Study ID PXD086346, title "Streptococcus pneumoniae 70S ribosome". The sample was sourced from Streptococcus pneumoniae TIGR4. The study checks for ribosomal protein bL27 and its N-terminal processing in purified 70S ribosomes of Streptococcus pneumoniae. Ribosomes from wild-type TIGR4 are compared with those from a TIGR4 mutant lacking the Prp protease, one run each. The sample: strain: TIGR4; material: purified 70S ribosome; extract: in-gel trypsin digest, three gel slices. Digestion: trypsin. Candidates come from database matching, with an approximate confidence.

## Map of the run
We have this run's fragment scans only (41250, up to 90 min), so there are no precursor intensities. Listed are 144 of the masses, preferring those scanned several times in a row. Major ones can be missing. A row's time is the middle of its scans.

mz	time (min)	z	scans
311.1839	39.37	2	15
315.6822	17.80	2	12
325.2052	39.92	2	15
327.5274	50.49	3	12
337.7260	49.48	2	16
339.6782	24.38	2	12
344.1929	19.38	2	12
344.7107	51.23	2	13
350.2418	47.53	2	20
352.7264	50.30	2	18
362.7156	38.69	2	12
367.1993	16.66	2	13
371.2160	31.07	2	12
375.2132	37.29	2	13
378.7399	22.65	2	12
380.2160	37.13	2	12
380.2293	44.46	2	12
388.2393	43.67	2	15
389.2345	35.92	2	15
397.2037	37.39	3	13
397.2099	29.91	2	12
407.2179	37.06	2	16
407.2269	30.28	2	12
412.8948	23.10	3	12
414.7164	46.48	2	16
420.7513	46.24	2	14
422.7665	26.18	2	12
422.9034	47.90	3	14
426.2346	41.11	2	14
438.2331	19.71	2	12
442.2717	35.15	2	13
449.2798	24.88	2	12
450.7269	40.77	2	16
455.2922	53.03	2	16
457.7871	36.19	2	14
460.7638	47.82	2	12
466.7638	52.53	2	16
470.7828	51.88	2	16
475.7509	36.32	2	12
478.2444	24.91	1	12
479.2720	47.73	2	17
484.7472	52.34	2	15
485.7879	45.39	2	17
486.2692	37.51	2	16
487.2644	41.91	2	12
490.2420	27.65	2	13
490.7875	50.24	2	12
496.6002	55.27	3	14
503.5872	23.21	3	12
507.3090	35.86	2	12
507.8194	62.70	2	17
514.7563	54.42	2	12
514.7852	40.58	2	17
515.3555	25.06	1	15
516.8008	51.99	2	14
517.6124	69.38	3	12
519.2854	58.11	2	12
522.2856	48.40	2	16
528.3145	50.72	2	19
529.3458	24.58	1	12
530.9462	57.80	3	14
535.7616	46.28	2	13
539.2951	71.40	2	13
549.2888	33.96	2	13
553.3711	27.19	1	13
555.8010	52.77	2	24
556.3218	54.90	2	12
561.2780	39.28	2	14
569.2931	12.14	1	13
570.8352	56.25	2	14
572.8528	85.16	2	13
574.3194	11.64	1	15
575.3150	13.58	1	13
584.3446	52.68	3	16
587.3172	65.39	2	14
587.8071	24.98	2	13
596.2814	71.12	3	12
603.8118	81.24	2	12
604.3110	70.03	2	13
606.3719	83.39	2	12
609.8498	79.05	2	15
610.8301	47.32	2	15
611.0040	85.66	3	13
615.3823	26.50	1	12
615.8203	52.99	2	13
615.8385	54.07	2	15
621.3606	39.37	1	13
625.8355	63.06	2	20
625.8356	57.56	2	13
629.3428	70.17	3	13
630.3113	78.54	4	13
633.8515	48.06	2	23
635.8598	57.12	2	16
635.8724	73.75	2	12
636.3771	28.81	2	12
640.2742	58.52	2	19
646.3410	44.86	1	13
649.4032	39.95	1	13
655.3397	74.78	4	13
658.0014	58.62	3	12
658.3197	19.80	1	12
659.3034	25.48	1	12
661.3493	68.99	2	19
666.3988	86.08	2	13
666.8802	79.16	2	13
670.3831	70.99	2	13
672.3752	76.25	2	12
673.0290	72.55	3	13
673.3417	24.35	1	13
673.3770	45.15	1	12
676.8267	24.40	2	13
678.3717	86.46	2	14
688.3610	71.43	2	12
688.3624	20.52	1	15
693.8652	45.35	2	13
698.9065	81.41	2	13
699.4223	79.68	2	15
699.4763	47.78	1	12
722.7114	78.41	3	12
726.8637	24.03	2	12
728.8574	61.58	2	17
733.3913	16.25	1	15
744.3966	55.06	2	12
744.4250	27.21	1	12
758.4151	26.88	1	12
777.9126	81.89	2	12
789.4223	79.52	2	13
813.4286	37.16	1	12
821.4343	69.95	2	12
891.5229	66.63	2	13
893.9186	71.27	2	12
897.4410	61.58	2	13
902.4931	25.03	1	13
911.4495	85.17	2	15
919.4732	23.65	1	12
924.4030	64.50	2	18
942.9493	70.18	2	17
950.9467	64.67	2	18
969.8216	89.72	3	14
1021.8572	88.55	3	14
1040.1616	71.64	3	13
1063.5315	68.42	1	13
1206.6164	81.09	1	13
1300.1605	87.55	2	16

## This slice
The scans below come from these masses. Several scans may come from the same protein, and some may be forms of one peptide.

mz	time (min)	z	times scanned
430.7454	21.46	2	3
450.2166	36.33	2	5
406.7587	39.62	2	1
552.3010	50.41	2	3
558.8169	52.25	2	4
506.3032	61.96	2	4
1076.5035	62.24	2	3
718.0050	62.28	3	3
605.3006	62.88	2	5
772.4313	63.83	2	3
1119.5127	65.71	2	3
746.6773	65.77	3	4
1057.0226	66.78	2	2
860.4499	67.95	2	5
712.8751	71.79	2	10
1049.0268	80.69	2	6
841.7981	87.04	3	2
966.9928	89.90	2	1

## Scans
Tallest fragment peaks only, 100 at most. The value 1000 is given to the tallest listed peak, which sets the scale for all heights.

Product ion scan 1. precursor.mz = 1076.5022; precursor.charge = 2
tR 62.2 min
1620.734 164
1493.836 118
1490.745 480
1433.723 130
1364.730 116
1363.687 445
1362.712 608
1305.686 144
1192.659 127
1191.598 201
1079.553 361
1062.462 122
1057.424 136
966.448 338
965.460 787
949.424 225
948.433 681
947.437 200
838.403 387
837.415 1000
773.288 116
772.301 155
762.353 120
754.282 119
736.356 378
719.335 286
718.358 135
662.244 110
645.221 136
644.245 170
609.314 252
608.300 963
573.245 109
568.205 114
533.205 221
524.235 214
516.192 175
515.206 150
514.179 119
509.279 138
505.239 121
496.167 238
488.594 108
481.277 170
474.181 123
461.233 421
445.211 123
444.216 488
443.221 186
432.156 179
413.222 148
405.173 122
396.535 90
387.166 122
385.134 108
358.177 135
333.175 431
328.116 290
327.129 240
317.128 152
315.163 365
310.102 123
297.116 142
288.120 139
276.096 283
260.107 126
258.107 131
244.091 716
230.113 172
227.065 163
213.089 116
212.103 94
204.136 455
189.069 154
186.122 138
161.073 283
Matched peaks:
  837.415 y7
  608.300 y5
  965.460 y8
  244.091 internal QD
  948.433 y8-NH3
  1362.712 y12
  444.216 y4-NH3
  1490.745 y14
  204.136 y2
  333.175 y3
  461.233 y4
  736.356 y6
  315.163 y3-H2O
  719.335 y6-NH3
  161.073 a2
  533.205 b5
  443.221 y4-H2O
  432.156 b4
  230.113 internal QT
  644.245 b6-H2O
  772.301 b8-H2O
  189.069 b2
  317.128 b3
  1305.686 y11
  288.120 internal TEG
  186.122 y2-H2O
  1057.424 b11-NH3
  645.221 b6-NH3
  718.358 y6-H2O
  258.107 internal QE
  1433.723 y13
  260.107 internal MQ
  474.181 internal QDTE
  387.166 internal FQE-H2O
  405.173 internal FQE
  505.239 internal QTQF
  773.288 b8-NH3
  662.244 b6
  212.103 internal QT-H2O
Peptide: GMQDTEGAGNLIQTQFQEGK
Estimated confidence: 0.99
Protein: Maltooligosaccharide ABC transporter solute-binding lipoprotein (malX, P59213)

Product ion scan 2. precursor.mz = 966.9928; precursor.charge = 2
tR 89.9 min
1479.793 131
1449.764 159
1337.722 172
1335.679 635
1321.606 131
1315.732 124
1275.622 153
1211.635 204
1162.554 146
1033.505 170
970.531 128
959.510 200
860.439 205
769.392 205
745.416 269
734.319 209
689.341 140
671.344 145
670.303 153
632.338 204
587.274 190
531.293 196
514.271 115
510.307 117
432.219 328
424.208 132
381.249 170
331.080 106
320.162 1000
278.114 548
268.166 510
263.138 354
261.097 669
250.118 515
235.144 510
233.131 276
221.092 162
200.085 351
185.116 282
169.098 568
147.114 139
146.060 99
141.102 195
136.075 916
Matched peaks:
  320.162 b3
  136.075 Imm-Y
  235.144 a2
  268.166 internal PAV
  263.138 b2
  734.319 y5
  769.392 y6-CH4SO
  1211.635 y10-CH4SO
  587.274 y4
  381.249 internal PAVI
  1033.505 y8
  1275.622 y10
  1162.554 y9
  147.114 y1
Peptide: VYGAPAVIESLVM[+15.9949]YYNK
Estimated confidence: 0.99
Protein: Maltooligosaccharide ABC transporter solute-binding lipoprotein (malX, P59213)

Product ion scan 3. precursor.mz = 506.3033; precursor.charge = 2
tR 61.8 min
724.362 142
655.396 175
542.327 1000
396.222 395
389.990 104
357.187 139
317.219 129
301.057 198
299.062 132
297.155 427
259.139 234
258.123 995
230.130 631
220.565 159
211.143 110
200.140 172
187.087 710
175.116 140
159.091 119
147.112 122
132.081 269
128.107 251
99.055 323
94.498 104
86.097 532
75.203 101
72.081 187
Matched peaks:
  542.327 y5
  258.123 b2
  230.130 a2
  86.097 Imm-L/I
  297.155 internal PQA
  396.222 internal PQAV
  72.081 Imm-V
  357.187 b3
  317.219 y3
  147.112 y1
  159.091 Imm-W
  211.143 internal IP
Peptide: AWVIPQAVK
Estimated confidence: 0.98
Protein: Maltooligosaccharide ABC transporter solute-binding lipoprotein (malX, P59213)

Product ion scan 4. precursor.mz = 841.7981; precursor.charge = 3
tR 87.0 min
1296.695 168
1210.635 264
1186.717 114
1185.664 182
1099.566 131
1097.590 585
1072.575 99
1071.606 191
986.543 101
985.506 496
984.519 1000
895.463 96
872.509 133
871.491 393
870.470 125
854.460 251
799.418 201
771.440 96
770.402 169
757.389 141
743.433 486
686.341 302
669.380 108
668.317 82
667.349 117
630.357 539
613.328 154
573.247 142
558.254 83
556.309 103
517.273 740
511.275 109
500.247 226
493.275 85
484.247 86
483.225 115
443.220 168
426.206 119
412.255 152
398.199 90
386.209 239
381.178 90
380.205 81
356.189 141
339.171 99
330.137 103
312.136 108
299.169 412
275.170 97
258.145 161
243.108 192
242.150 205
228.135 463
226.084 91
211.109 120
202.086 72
Matched peaks:
  984.519 b9
  517.273 y4
  1097.590 b10
  630.357 y5
  743.433 y6
  228.135 b2
  299.169 b3
  871.491 y7
  854.460 y7-NH3
  386.209 y3-NH3
  500.247 y4-NH3
  242.150 internal IQ
  243.108 internal QN
  1071.606 y9
  1185.664 y10
  770.402 b7
  1296.695 y11-NH3
  258.145 y2-NH3
  613.328 y5-NH3
  412.255 b4
  211.109 b2-NH3
  275.170 y2
  484.247 b9-NH3^2+
Peptide: VQAIKDDVDIIQNSLQIINQQK
Estimated confidence: 0.99
Protein: Uncharacterized protein (SP_0520, A0A0H2UNR9)

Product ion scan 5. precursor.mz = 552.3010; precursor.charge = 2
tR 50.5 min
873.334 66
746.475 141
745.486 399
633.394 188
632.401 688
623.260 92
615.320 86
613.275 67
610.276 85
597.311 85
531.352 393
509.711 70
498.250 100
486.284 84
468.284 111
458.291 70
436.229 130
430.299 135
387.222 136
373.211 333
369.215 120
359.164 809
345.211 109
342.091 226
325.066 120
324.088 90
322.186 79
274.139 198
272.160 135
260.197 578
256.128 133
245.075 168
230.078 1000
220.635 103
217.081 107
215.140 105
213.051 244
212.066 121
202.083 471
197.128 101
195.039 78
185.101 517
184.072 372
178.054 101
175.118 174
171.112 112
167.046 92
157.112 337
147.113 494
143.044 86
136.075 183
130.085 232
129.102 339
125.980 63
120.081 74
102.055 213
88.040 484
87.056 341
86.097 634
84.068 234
Matched peaks:
  230.078 b2
  632.401 y6
  86.097 Imm-L/I
  260.197 y2
  147.113 y1
  88.040 Imm-D
  202.083 a2
  745.486 y7
  531.352 y5
  87.056 a1
  129.102 y1-H2O
  373.211 internal TTAV
  213.051 b2-NH3
  130.085 y1-NH3
  342.091 b3-NH3
  102.055 Imm-E
  274.139 internal TTA
  245.075 internal DE
  387.222 internal LTTA
  272.160 internal TAV
  430.299 y4
  256.128 internal TTA-H2O
  212.066 b2-H2O
  171.112 internal AV
  217.081 internal DE-CO
  215.140 internal LT
  197.128 internal LT-H2O
Peptide: NDELTTAVIK
Estimated confidence: 0.99
Protein: Maltooligosaccharide ABC transporter solute-binding lipoprotein (malX, P59213)

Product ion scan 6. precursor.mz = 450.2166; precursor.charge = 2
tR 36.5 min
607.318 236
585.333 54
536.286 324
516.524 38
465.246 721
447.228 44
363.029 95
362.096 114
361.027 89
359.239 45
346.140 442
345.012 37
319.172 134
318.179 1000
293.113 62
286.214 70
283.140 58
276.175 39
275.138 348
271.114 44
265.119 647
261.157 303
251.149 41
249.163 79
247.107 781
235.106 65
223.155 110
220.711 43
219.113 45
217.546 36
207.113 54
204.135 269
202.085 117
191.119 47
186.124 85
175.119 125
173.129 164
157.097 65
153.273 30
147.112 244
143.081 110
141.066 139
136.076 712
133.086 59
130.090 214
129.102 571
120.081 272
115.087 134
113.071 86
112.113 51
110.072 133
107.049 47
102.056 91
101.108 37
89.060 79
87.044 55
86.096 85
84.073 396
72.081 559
Matched peaks:
  318.179 y4
  465.246 y5
  136.076 Imm-Y
  265.119 a2
  129.102 y1-H2O
  346.140 b3-H2O
  536.286 y6
  261.157 y3
  120.081 Imm-F
  204.135 y2
  147.112 y1
  607.318 y7
  115.087 internal AA-CO
  143.081 internal AA
  102.056 a1
  186.124 y2-H2O
  293.113 b2
  191.119 internal AF-CO
  219.113 internal AF
  101.108 Imm-K
Peptide: EYAAFGGGK
Estimated confidence: 0.99
Protein: Maltooligosaccharide ABC transporter solute-binding lipoprotein (malX, P59213)

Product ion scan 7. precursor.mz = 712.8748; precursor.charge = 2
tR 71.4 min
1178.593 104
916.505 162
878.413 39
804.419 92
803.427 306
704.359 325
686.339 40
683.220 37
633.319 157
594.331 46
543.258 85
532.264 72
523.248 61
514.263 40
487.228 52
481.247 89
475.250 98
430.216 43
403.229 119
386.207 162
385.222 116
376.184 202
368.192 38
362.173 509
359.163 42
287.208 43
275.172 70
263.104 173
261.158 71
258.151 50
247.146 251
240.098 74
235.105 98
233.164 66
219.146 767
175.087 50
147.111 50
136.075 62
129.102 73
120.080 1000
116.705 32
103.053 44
Matched peaks:
  120.080 Imm-F
  219.146 a2
  362.173 b3
  704.359 y6
  803.427 y7
  247.146 b2
  376.184 internal DFL
  263.104 internal DF
  386.207 y3-NH3
  916.505 y8
  633.319 y5
  403.229 y3
  385.222 y3-H2O
  1178.593 y10
  235.105 internal DF-CO
  129.102 y1-H2O
  532.264 y4
  261.158 internal FL
  275.172 y2
  233.164 internal FL-CO
  147.111 y1
  686.339 y6-H2O
  514.263 y4-H2O
Peptide: FVDFLVATEQQK
Estimated confidence: 0.99
Protein: Maltooligosaccharide ABC transporter solute-binding lipoprotein (malX, P59213)

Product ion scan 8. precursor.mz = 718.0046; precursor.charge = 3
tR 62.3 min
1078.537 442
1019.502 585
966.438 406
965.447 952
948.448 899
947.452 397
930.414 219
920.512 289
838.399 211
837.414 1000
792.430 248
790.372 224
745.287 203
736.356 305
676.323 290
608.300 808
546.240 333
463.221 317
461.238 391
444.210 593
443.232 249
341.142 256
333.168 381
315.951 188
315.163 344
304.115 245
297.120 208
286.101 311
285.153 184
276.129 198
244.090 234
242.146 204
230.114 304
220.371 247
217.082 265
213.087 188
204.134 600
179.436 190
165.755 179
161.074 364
Same neutral mass as scan 1, in a different charge state and at about the same time. Recurring here: scan 1's y2, y4, y5, y6 and y7.
Matched peaks:
  837.414 y7
  948.448 y8-NH3
  608.300 y5
  204.134 y2
  444.210 y4-NH3
  1078.537 y9
  947.452 y8-H2O
  461.238 y4
  161.074 a2
  315.163 y3-H2O
  736.356 y6
  230.114 internal QT
  217.082 internal DT
  443.232 y4-H2O
  244.090 internal QD
  285.153 internal GNL
Peptide: GMQDTEGAGNLIQTQFQEGK
Estimated confidence: 0.90
Protein: Maltooligosaccharide ABC transporter solute-binding lipoprotein (malX, P59213)

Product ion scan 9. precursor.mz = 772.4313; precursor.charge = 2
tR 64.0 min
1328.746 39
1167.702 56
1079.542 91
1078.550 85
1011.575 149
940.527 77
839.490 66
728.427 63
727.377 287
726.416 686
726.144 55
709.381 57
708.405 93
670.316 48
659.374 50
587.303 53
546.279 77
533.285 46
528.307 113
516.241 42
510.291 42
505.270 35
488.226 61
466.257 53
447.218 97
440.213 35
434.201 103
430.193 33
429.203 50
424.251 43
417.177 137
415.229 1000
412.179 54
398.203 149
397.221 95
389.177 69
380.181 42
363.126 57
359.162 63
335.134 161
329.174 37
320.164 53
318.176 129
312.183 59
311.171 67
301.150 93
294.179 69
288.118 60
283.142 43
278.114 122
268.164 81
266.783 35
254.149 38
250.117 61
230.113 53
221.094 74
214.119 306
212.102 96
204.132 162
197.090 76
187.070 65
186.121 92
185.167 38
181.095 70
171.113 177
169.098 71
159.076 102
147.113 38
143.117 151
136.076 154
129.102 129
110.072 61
Matched peaks:
  415.229 y4
  726.416 y7
  214.119 b2
  171.113 internal VA
  204.132 y2
  335.134 internal NYG
  136.076 Imm-Y
  143.117 internal VA-CO
  1011.575 y10
  398.203 y4-NH3
  417.177 b4-NH3
  129.102 y1-H2O
  318.176 y3
  278.114 internal NY
  528.307 y5
  434.201 b4
  212.102 internal PN
  397.221 y4-H2O
  708.405 y7-H2O
  301.150 y3-NH3
  186.121 a2
  197.090 b2-NH3
  839.490 y8
  250.117 internal NY-CO
  709.381 y7-NH3
  516.241 b5-NH3
  147.113 y1
Peptide: VNYGVATIPTLPNGK
Estimated confidence: 0.99
Protein: Maltooligosaccharide ABC transporter solute-binding lipoprotein (malX, P59213)

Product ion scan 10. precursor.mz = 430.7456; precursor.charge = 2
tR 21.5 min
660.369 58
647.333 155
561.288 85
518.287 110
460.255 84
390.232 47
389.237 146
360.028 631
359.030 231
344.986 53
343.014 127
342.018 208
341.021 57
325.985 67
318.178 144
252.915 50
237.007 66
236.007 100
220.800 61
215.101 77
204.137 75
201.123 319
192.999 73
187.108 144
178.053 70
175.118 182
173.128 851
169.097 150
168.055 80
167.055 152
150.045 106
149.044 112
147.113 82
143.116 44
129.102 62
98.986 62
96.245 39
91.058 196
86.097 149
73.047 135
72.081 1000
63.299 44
Matched peaks:
  72.081 Imm-V
  173.128 a2
  201.123 b2
  86.097 Imm-L/I
  187.108 y2-NH3
  318.178 y3
  460.255 y5
  147.113 y1
  204.137 y2
  129.102 y1-H2O
  660.369 y7
Peptide: SLVTAANGK
Estimated confidence: 0.99
Protein: Maltooligosaccharide ABC transporter solute-binding lipoprotein (malX, P59213)

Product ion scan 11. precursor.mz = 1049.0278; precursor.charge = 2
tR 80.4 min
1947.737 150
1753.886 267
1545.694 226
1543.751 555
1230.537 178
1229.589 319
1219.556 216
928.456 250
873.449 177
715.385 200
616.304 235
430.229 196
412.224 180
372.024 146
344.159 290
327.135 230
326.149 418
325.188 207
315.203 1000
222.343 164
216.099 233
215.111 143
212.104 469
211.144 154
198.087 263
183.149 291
Matched peaks:
  315.203 y3
  1543.751 y14
  212.104 internal PN
  326.149 b3-H2O
  183.149 internal PL-CO
  344.159 b3
  1753.886 y16
  198.087 b2-H2O
  616.304 y5
  216.099 b2
  327.135 b3-NH3
  1219.556 y11
  325.188 internal LPN
  715.385 y6
  430.229 y4
  412.224 y4-H2O
  873.449 y8
  211.144 internal PL
Peptide: NTQPLPNISQMSAVWDPAK
Estimated confidence: 0.99
Protein: Maltooligosaccharide ABC transporter solute-binding lipoprotein (malX, P59213)

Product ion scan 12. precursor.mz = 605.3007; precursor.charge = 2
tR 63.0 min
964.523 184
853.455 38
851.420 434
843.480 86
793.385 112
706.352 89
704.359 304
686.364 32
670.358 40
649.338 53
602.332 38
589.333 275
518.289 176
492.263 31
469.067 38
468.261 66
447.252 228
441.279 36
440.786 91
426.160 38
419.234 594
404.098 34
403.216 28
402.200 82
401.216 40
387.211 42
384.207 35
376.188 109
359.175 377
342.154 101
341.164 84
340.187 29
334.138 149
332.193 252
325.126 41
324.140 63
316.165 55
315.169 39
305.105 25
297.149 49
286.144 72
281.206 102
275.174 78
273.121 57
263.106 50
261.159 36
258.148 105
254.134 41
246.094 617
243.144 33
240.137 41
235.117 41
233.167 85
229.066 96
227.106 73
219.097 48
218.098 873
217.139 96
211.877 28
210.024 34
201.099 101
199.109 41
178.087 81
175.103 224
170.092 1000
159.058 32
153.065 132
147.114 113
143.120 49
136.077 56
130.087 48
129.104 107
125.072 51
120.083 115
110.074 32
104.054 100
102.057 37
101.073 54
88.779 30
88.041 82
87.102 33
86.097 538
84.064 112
Matched peaks:
  218.098 a2
  246.094 b2
  86.097 Imm-L/I
  851.420 y8
  359.175 b3
  704.359 y7
  589.333 y6
  332.193 y3
  964.523 y9
  518.289 y5
  334.138 internal FDA
  120.083 Imm-F
  147.114 y1
  376.188 internal LFD
  129.104 y1-H2O
  258.148 y2-NH3
  342.154 b3-NH3
  104.054 Imm-M
  229.066 b2-NH3
  233.167 internal LF-CO
  341.164 b3-H2O
  402.200 y4-NH3
  88.041 Imm-D
  275.174 y2
  273.121 internal SGQ
  130.087 y1-NH3
  401.216 y4-H2O
  315.169 y3-NH3
  261.159 internal LF
Peptide: NMLFDAVSGQK
Estimated confidence: 0.99
Protein: Maltooligosaccharide ABC transporter solute-binding lipoprotein (malX, P59213)

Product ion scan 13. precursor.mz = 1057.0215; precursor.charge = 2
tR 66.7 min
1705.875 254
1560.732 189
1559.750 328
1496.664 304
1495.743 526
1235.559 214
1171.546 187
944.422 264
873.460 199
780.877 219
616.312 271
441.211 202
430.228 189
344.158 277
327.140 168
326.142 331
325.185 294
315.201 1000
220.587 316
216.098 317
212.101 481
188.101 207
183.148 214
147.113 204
Compared with scan 11, the neutral mass is about 15.99 Da heavier. Recurring here: scan 11's b2, b3, y3, y4, y5 and y8. Shifted by that mass: that scan's y11 to 1235.559, y14 to 1559.750.
Matched peaks:
  315.201 y3
  326.142 b3-H2O
  1559.750 y14
  216.098 b2
  325.185 internal LPN
  344.158 b3
  616.312 y5
  1235.559 y11
  188.101 a2
  147.113 y1
  441.211 b4
  873.460 y8
  430.228 y4
Peptide: NTQPLPNISQM[+15.9949]SAVWDPAK
Estimated confidence: 0.99
Protein: Maltooligosaccharide ABC transporter solute-binding lipoprotein (malX, P59213)

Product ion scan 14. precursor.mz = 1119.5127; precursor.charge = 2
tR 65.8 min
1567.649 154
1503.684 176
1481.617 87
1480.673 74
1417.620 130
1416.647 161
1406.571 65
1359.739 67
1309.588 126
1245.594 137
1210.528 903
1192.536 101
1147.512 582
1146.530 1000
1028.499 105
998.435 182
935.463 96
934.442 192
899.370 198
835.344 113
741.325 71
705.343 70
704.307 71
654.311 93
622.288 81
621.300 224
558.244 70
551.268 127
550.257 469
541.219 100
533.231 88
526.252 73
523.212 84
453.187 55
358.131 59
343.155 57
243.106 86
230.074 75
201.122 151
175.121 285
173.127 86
Matched peaks:
  1146.530 y10-CH4SO
  1210.528 y10
  550.257 y4
  175.121 y1
  621.300 y5
  899.370 y7
  934.442 y8-CH4SO
  998.435 y8
  1503.684 y14-CH4SO
  1416.647 y13-CH4SO
  201.122 b2
  1245.594 y11-CH4SO
  1309.588 y11
  1028.499 b10
  1192.536 y10-H2O
  654.311 b6-NH3
  533.231 y4-NH3
  173.127 a2
  1480.673 y13
  526.252 b5-NH3
Peptide: LSLDNQSGNVPDVMM[+15.9949]APYDR
Estimated confidence: 0.45
Next best: LSLDNQSGNVPDVM[+15.9949]MAPYDR 0.45
Localization is not certain.
Protein: Maltooligosaccharide ABC transporter solute-binding lipoprotein (malX, P59213)

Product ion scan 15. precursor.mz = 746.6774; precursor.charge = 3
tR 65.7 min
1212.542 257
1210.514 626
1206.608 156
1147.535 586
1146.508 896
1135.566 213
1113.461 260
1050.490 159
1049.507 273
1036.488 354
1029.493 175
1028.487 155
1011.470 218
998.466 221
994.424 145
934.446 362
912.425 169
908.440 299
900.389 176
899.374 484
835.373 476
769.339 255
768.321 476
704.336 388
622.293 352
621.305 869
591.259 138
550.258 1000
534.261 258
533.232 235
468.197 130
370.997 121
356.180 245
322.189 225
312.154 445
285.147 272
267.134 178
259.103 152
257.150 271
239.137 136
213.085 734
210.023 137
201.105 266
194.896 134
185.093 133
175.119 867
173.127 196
Matched peaks:
  550.258 y4
  621.305 y5
  175.119 y1
  1210.514 y10
  899.374 y7
  835.373 y7-CH4SO
  768.321 y6
  312.154 internal VPD
  704.336 y6-CH4SO
  1113.461 y9
  533.232 y4-NH3
  1011.470 b10-NH3
  173.127 a2
  1029.493 b10 M+1
  1028.487 b10
  259.103 internal SGN
Peptide: LSLDNQSGNVPDVMM[+15.9949]APYDR
Estimated confidence: 0.85
Next best: LSLDNQSGNVPDVM[+15.9949]MAPYDR 0.05
Localization is not certain.
Protein: Maltooligosaccharide ABC transporter solute-binding lipoprotein (malX, P59213)

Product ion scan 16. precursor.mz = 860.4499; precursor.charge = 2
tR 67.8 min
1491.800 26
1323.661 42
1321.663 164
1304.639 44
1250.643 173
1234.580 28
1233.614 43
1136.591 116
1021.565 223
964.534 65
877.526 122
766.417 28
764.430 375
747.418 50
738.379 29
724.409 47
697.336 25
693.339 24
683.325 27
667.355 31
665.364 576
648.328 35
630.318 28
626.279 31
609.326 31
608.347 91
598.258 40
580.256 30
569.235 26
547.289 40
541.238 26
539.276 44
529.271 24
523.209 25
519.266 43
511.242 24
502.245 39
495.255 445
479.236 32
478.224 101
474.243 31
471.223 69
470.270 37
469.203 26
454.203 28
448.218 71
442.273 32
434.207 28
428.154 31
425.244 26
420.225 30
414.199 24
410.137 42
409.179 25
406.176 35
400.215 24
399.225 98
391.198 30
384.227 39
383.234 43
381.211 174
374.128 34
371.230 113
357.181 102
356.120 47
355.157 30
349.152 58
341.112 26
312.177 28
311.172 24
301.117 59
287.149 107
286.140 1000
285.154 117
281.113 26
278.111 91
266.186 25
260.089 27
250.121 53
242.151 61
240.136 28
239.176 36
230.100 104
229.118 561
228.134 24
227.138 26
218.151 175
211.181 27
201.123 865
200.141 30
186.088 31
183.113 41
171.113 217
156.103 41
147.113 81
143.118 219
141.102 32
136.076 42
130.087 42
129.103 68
Matched peaks:
  286.140 b3
  201.123 a2
  665.364 y6
  229.118 b2
  495.255 y4
  764.430 y7
  1021.565 y10
  143.118 internal IG-CO
  171.113 internal IG
  218.151 y2
  381.211 y3
  1250.643 y12
  1321.663 y13
  877.526 y8
  285.154 internal GIN
  1136.591 y11
  371.230 a4
  478.224 y4-NH3
  399.225 b4
  608.347 y5
  147.113 y1
  448.218 internal GINY
  129.103 y1-H2O
  964.534 y9
  242.151 internal GLA
  301.117 internal AND
  349.152 internal NYA
  747.418 y7-NH3
  1304.639 y13-NH3
  1233.614 y12-NH3
  130.087 y1-NH3
  136.076 Imm-Y
  384.227 internal VGIN
  470.270 b5
  648.328 y6-NH3
  186.088 internal AN
  200.141 y2-H2O
  391.198 internal INY
  260.089 internal DGS
  1491.800 y15
  228.134 internal IN
  414.199 internal LAND
Peptide: DIGLANDGSIVGINYAK
Estimated confidence: 0.99
Protein: Maltooligosaccharide ABC transporter solute-binding lipoprotein (malX, P59213)

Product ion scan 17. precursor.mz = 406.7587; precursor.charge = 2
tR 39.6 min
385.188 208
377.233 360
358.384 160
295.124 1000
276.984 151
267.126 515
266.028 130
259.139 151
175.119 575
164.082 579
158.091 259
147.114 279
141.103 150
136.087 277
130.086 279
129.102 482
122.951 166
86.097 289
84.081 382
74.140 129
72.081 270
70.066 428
Matched peaks: no ion series assigned
Peptide: unknown

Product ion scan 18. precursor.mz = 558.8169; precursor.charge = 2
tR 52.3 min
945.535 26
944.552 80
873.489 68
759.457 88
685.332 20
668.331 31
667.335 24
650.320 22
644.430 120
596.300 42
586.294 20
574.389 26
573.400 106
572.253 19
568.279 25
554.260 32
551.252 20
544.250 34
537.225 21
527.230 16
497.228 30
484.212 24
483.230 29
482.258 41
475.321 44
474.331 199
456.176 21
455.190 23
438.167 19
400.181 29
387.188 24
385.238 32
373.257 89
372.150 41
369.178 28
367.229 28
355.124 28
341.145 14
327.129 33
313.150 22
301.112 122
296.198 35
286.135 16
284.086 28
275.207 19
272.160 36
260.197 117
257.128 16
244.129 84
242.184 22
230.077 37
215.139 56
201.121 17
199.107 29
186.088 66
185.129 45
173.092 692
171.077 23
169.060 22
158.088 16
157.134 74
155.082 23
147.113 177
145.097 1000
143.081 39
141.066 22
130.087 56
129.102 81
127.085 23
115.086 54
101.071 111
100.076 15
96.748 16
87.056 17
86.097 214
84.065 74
Matched peaks:
  145.097 a2
  173.092 b2
  86.097 Imm-L/I
  474.331 y4
  147.113 y1
  301.112 internal AND
  644.430 y6
  260.197 y2
  573.400 y5
  759.457 y7
  244.129 b3
  129.102 y1-H2O
  944.552 y9
  873.489 y8
  186.088 internal AN
  130.087 y1-NH3
  215.139 internal TL
  115.086 internal AA-CO
  372.150 internal AAND
  143.081 internal AA
  230.077 internal ND
  272.160 internal AVT
  400.181 internal NDAV
  387.188 internal DAVT
  455.190 b5-H2O
  155.082 b2-H2O
  242.184 y2-H2O
  456.176 b5-NH3
  87.056 Imm-N
  201.121 internal VT
  341.145 b4-NH3
Peptide: TAANDAVTLIK
Estimated confidence: 0.99
Protein: Maltooligosaccharide ABC transporter solute-binding lipoprotein (malX, P59213)

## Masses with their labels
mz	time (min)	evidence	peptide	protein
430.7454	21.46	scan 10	SLVTAANGK	malX
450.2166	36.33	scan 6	EYAAFGGGK	malX
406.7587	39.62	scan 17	unassigned	-
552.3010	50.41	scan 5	NDELTTAVIK	malX
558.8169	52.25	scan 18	TAANDAVTLIK	malX
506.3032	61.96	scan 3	AWVIPQAVK	malX
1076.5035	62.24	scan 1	GMQDTEGAGNLIQTQFQEGK	malX
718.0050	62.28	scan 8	GMQDTEGAGNLIQTQFQEGK	malX
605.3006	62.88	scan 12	NMLFDAVSGQK	malX
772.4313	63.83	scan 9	VNYGVATIPTLPNGK	malX
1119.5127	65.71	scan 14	LSLDNQSGNVPDVMM[+15.9949]APYDR (site uncertain)	malX
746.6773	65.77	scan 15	LSLDNQSGNVPDVMM[+15.9949]APYDR (site uncertain)	malX
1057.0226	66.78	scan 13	NTQPLPNISQM[+15.9949]SAVWDPAK	malX
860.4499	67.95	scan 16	DIGLANDGSIVGINYAK	malX
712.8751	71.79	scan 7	FVDFLVATEQQK	malX
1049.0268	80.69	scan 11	NTQPLPNISQMSAVWDPAK	malX
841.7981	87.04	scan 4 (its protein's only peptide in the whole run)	VQAIKDDVDIIQNSLQIINQQK	Uncharacterized protein (A0A0H2UNR9) (rests on one peptide)
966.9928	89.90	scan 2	VYGAPAVIESLVM[+15.9949]YYNK	malX

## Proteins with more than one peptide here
- Scans 1, 2, 3, 5, 6, 7, 8, 9, 10, 11, 12, 13, 14, 15, 16 and 18: 13 peptides of Maltooligosaccharide ABC transporter solute-binding lipoprotein (malX, P59213). These scans cover residues 85-104, 131-156, 221-237, 246-265, 284-316, 324-335, 358-367, 371-400 and 404-414 of its 423 residues.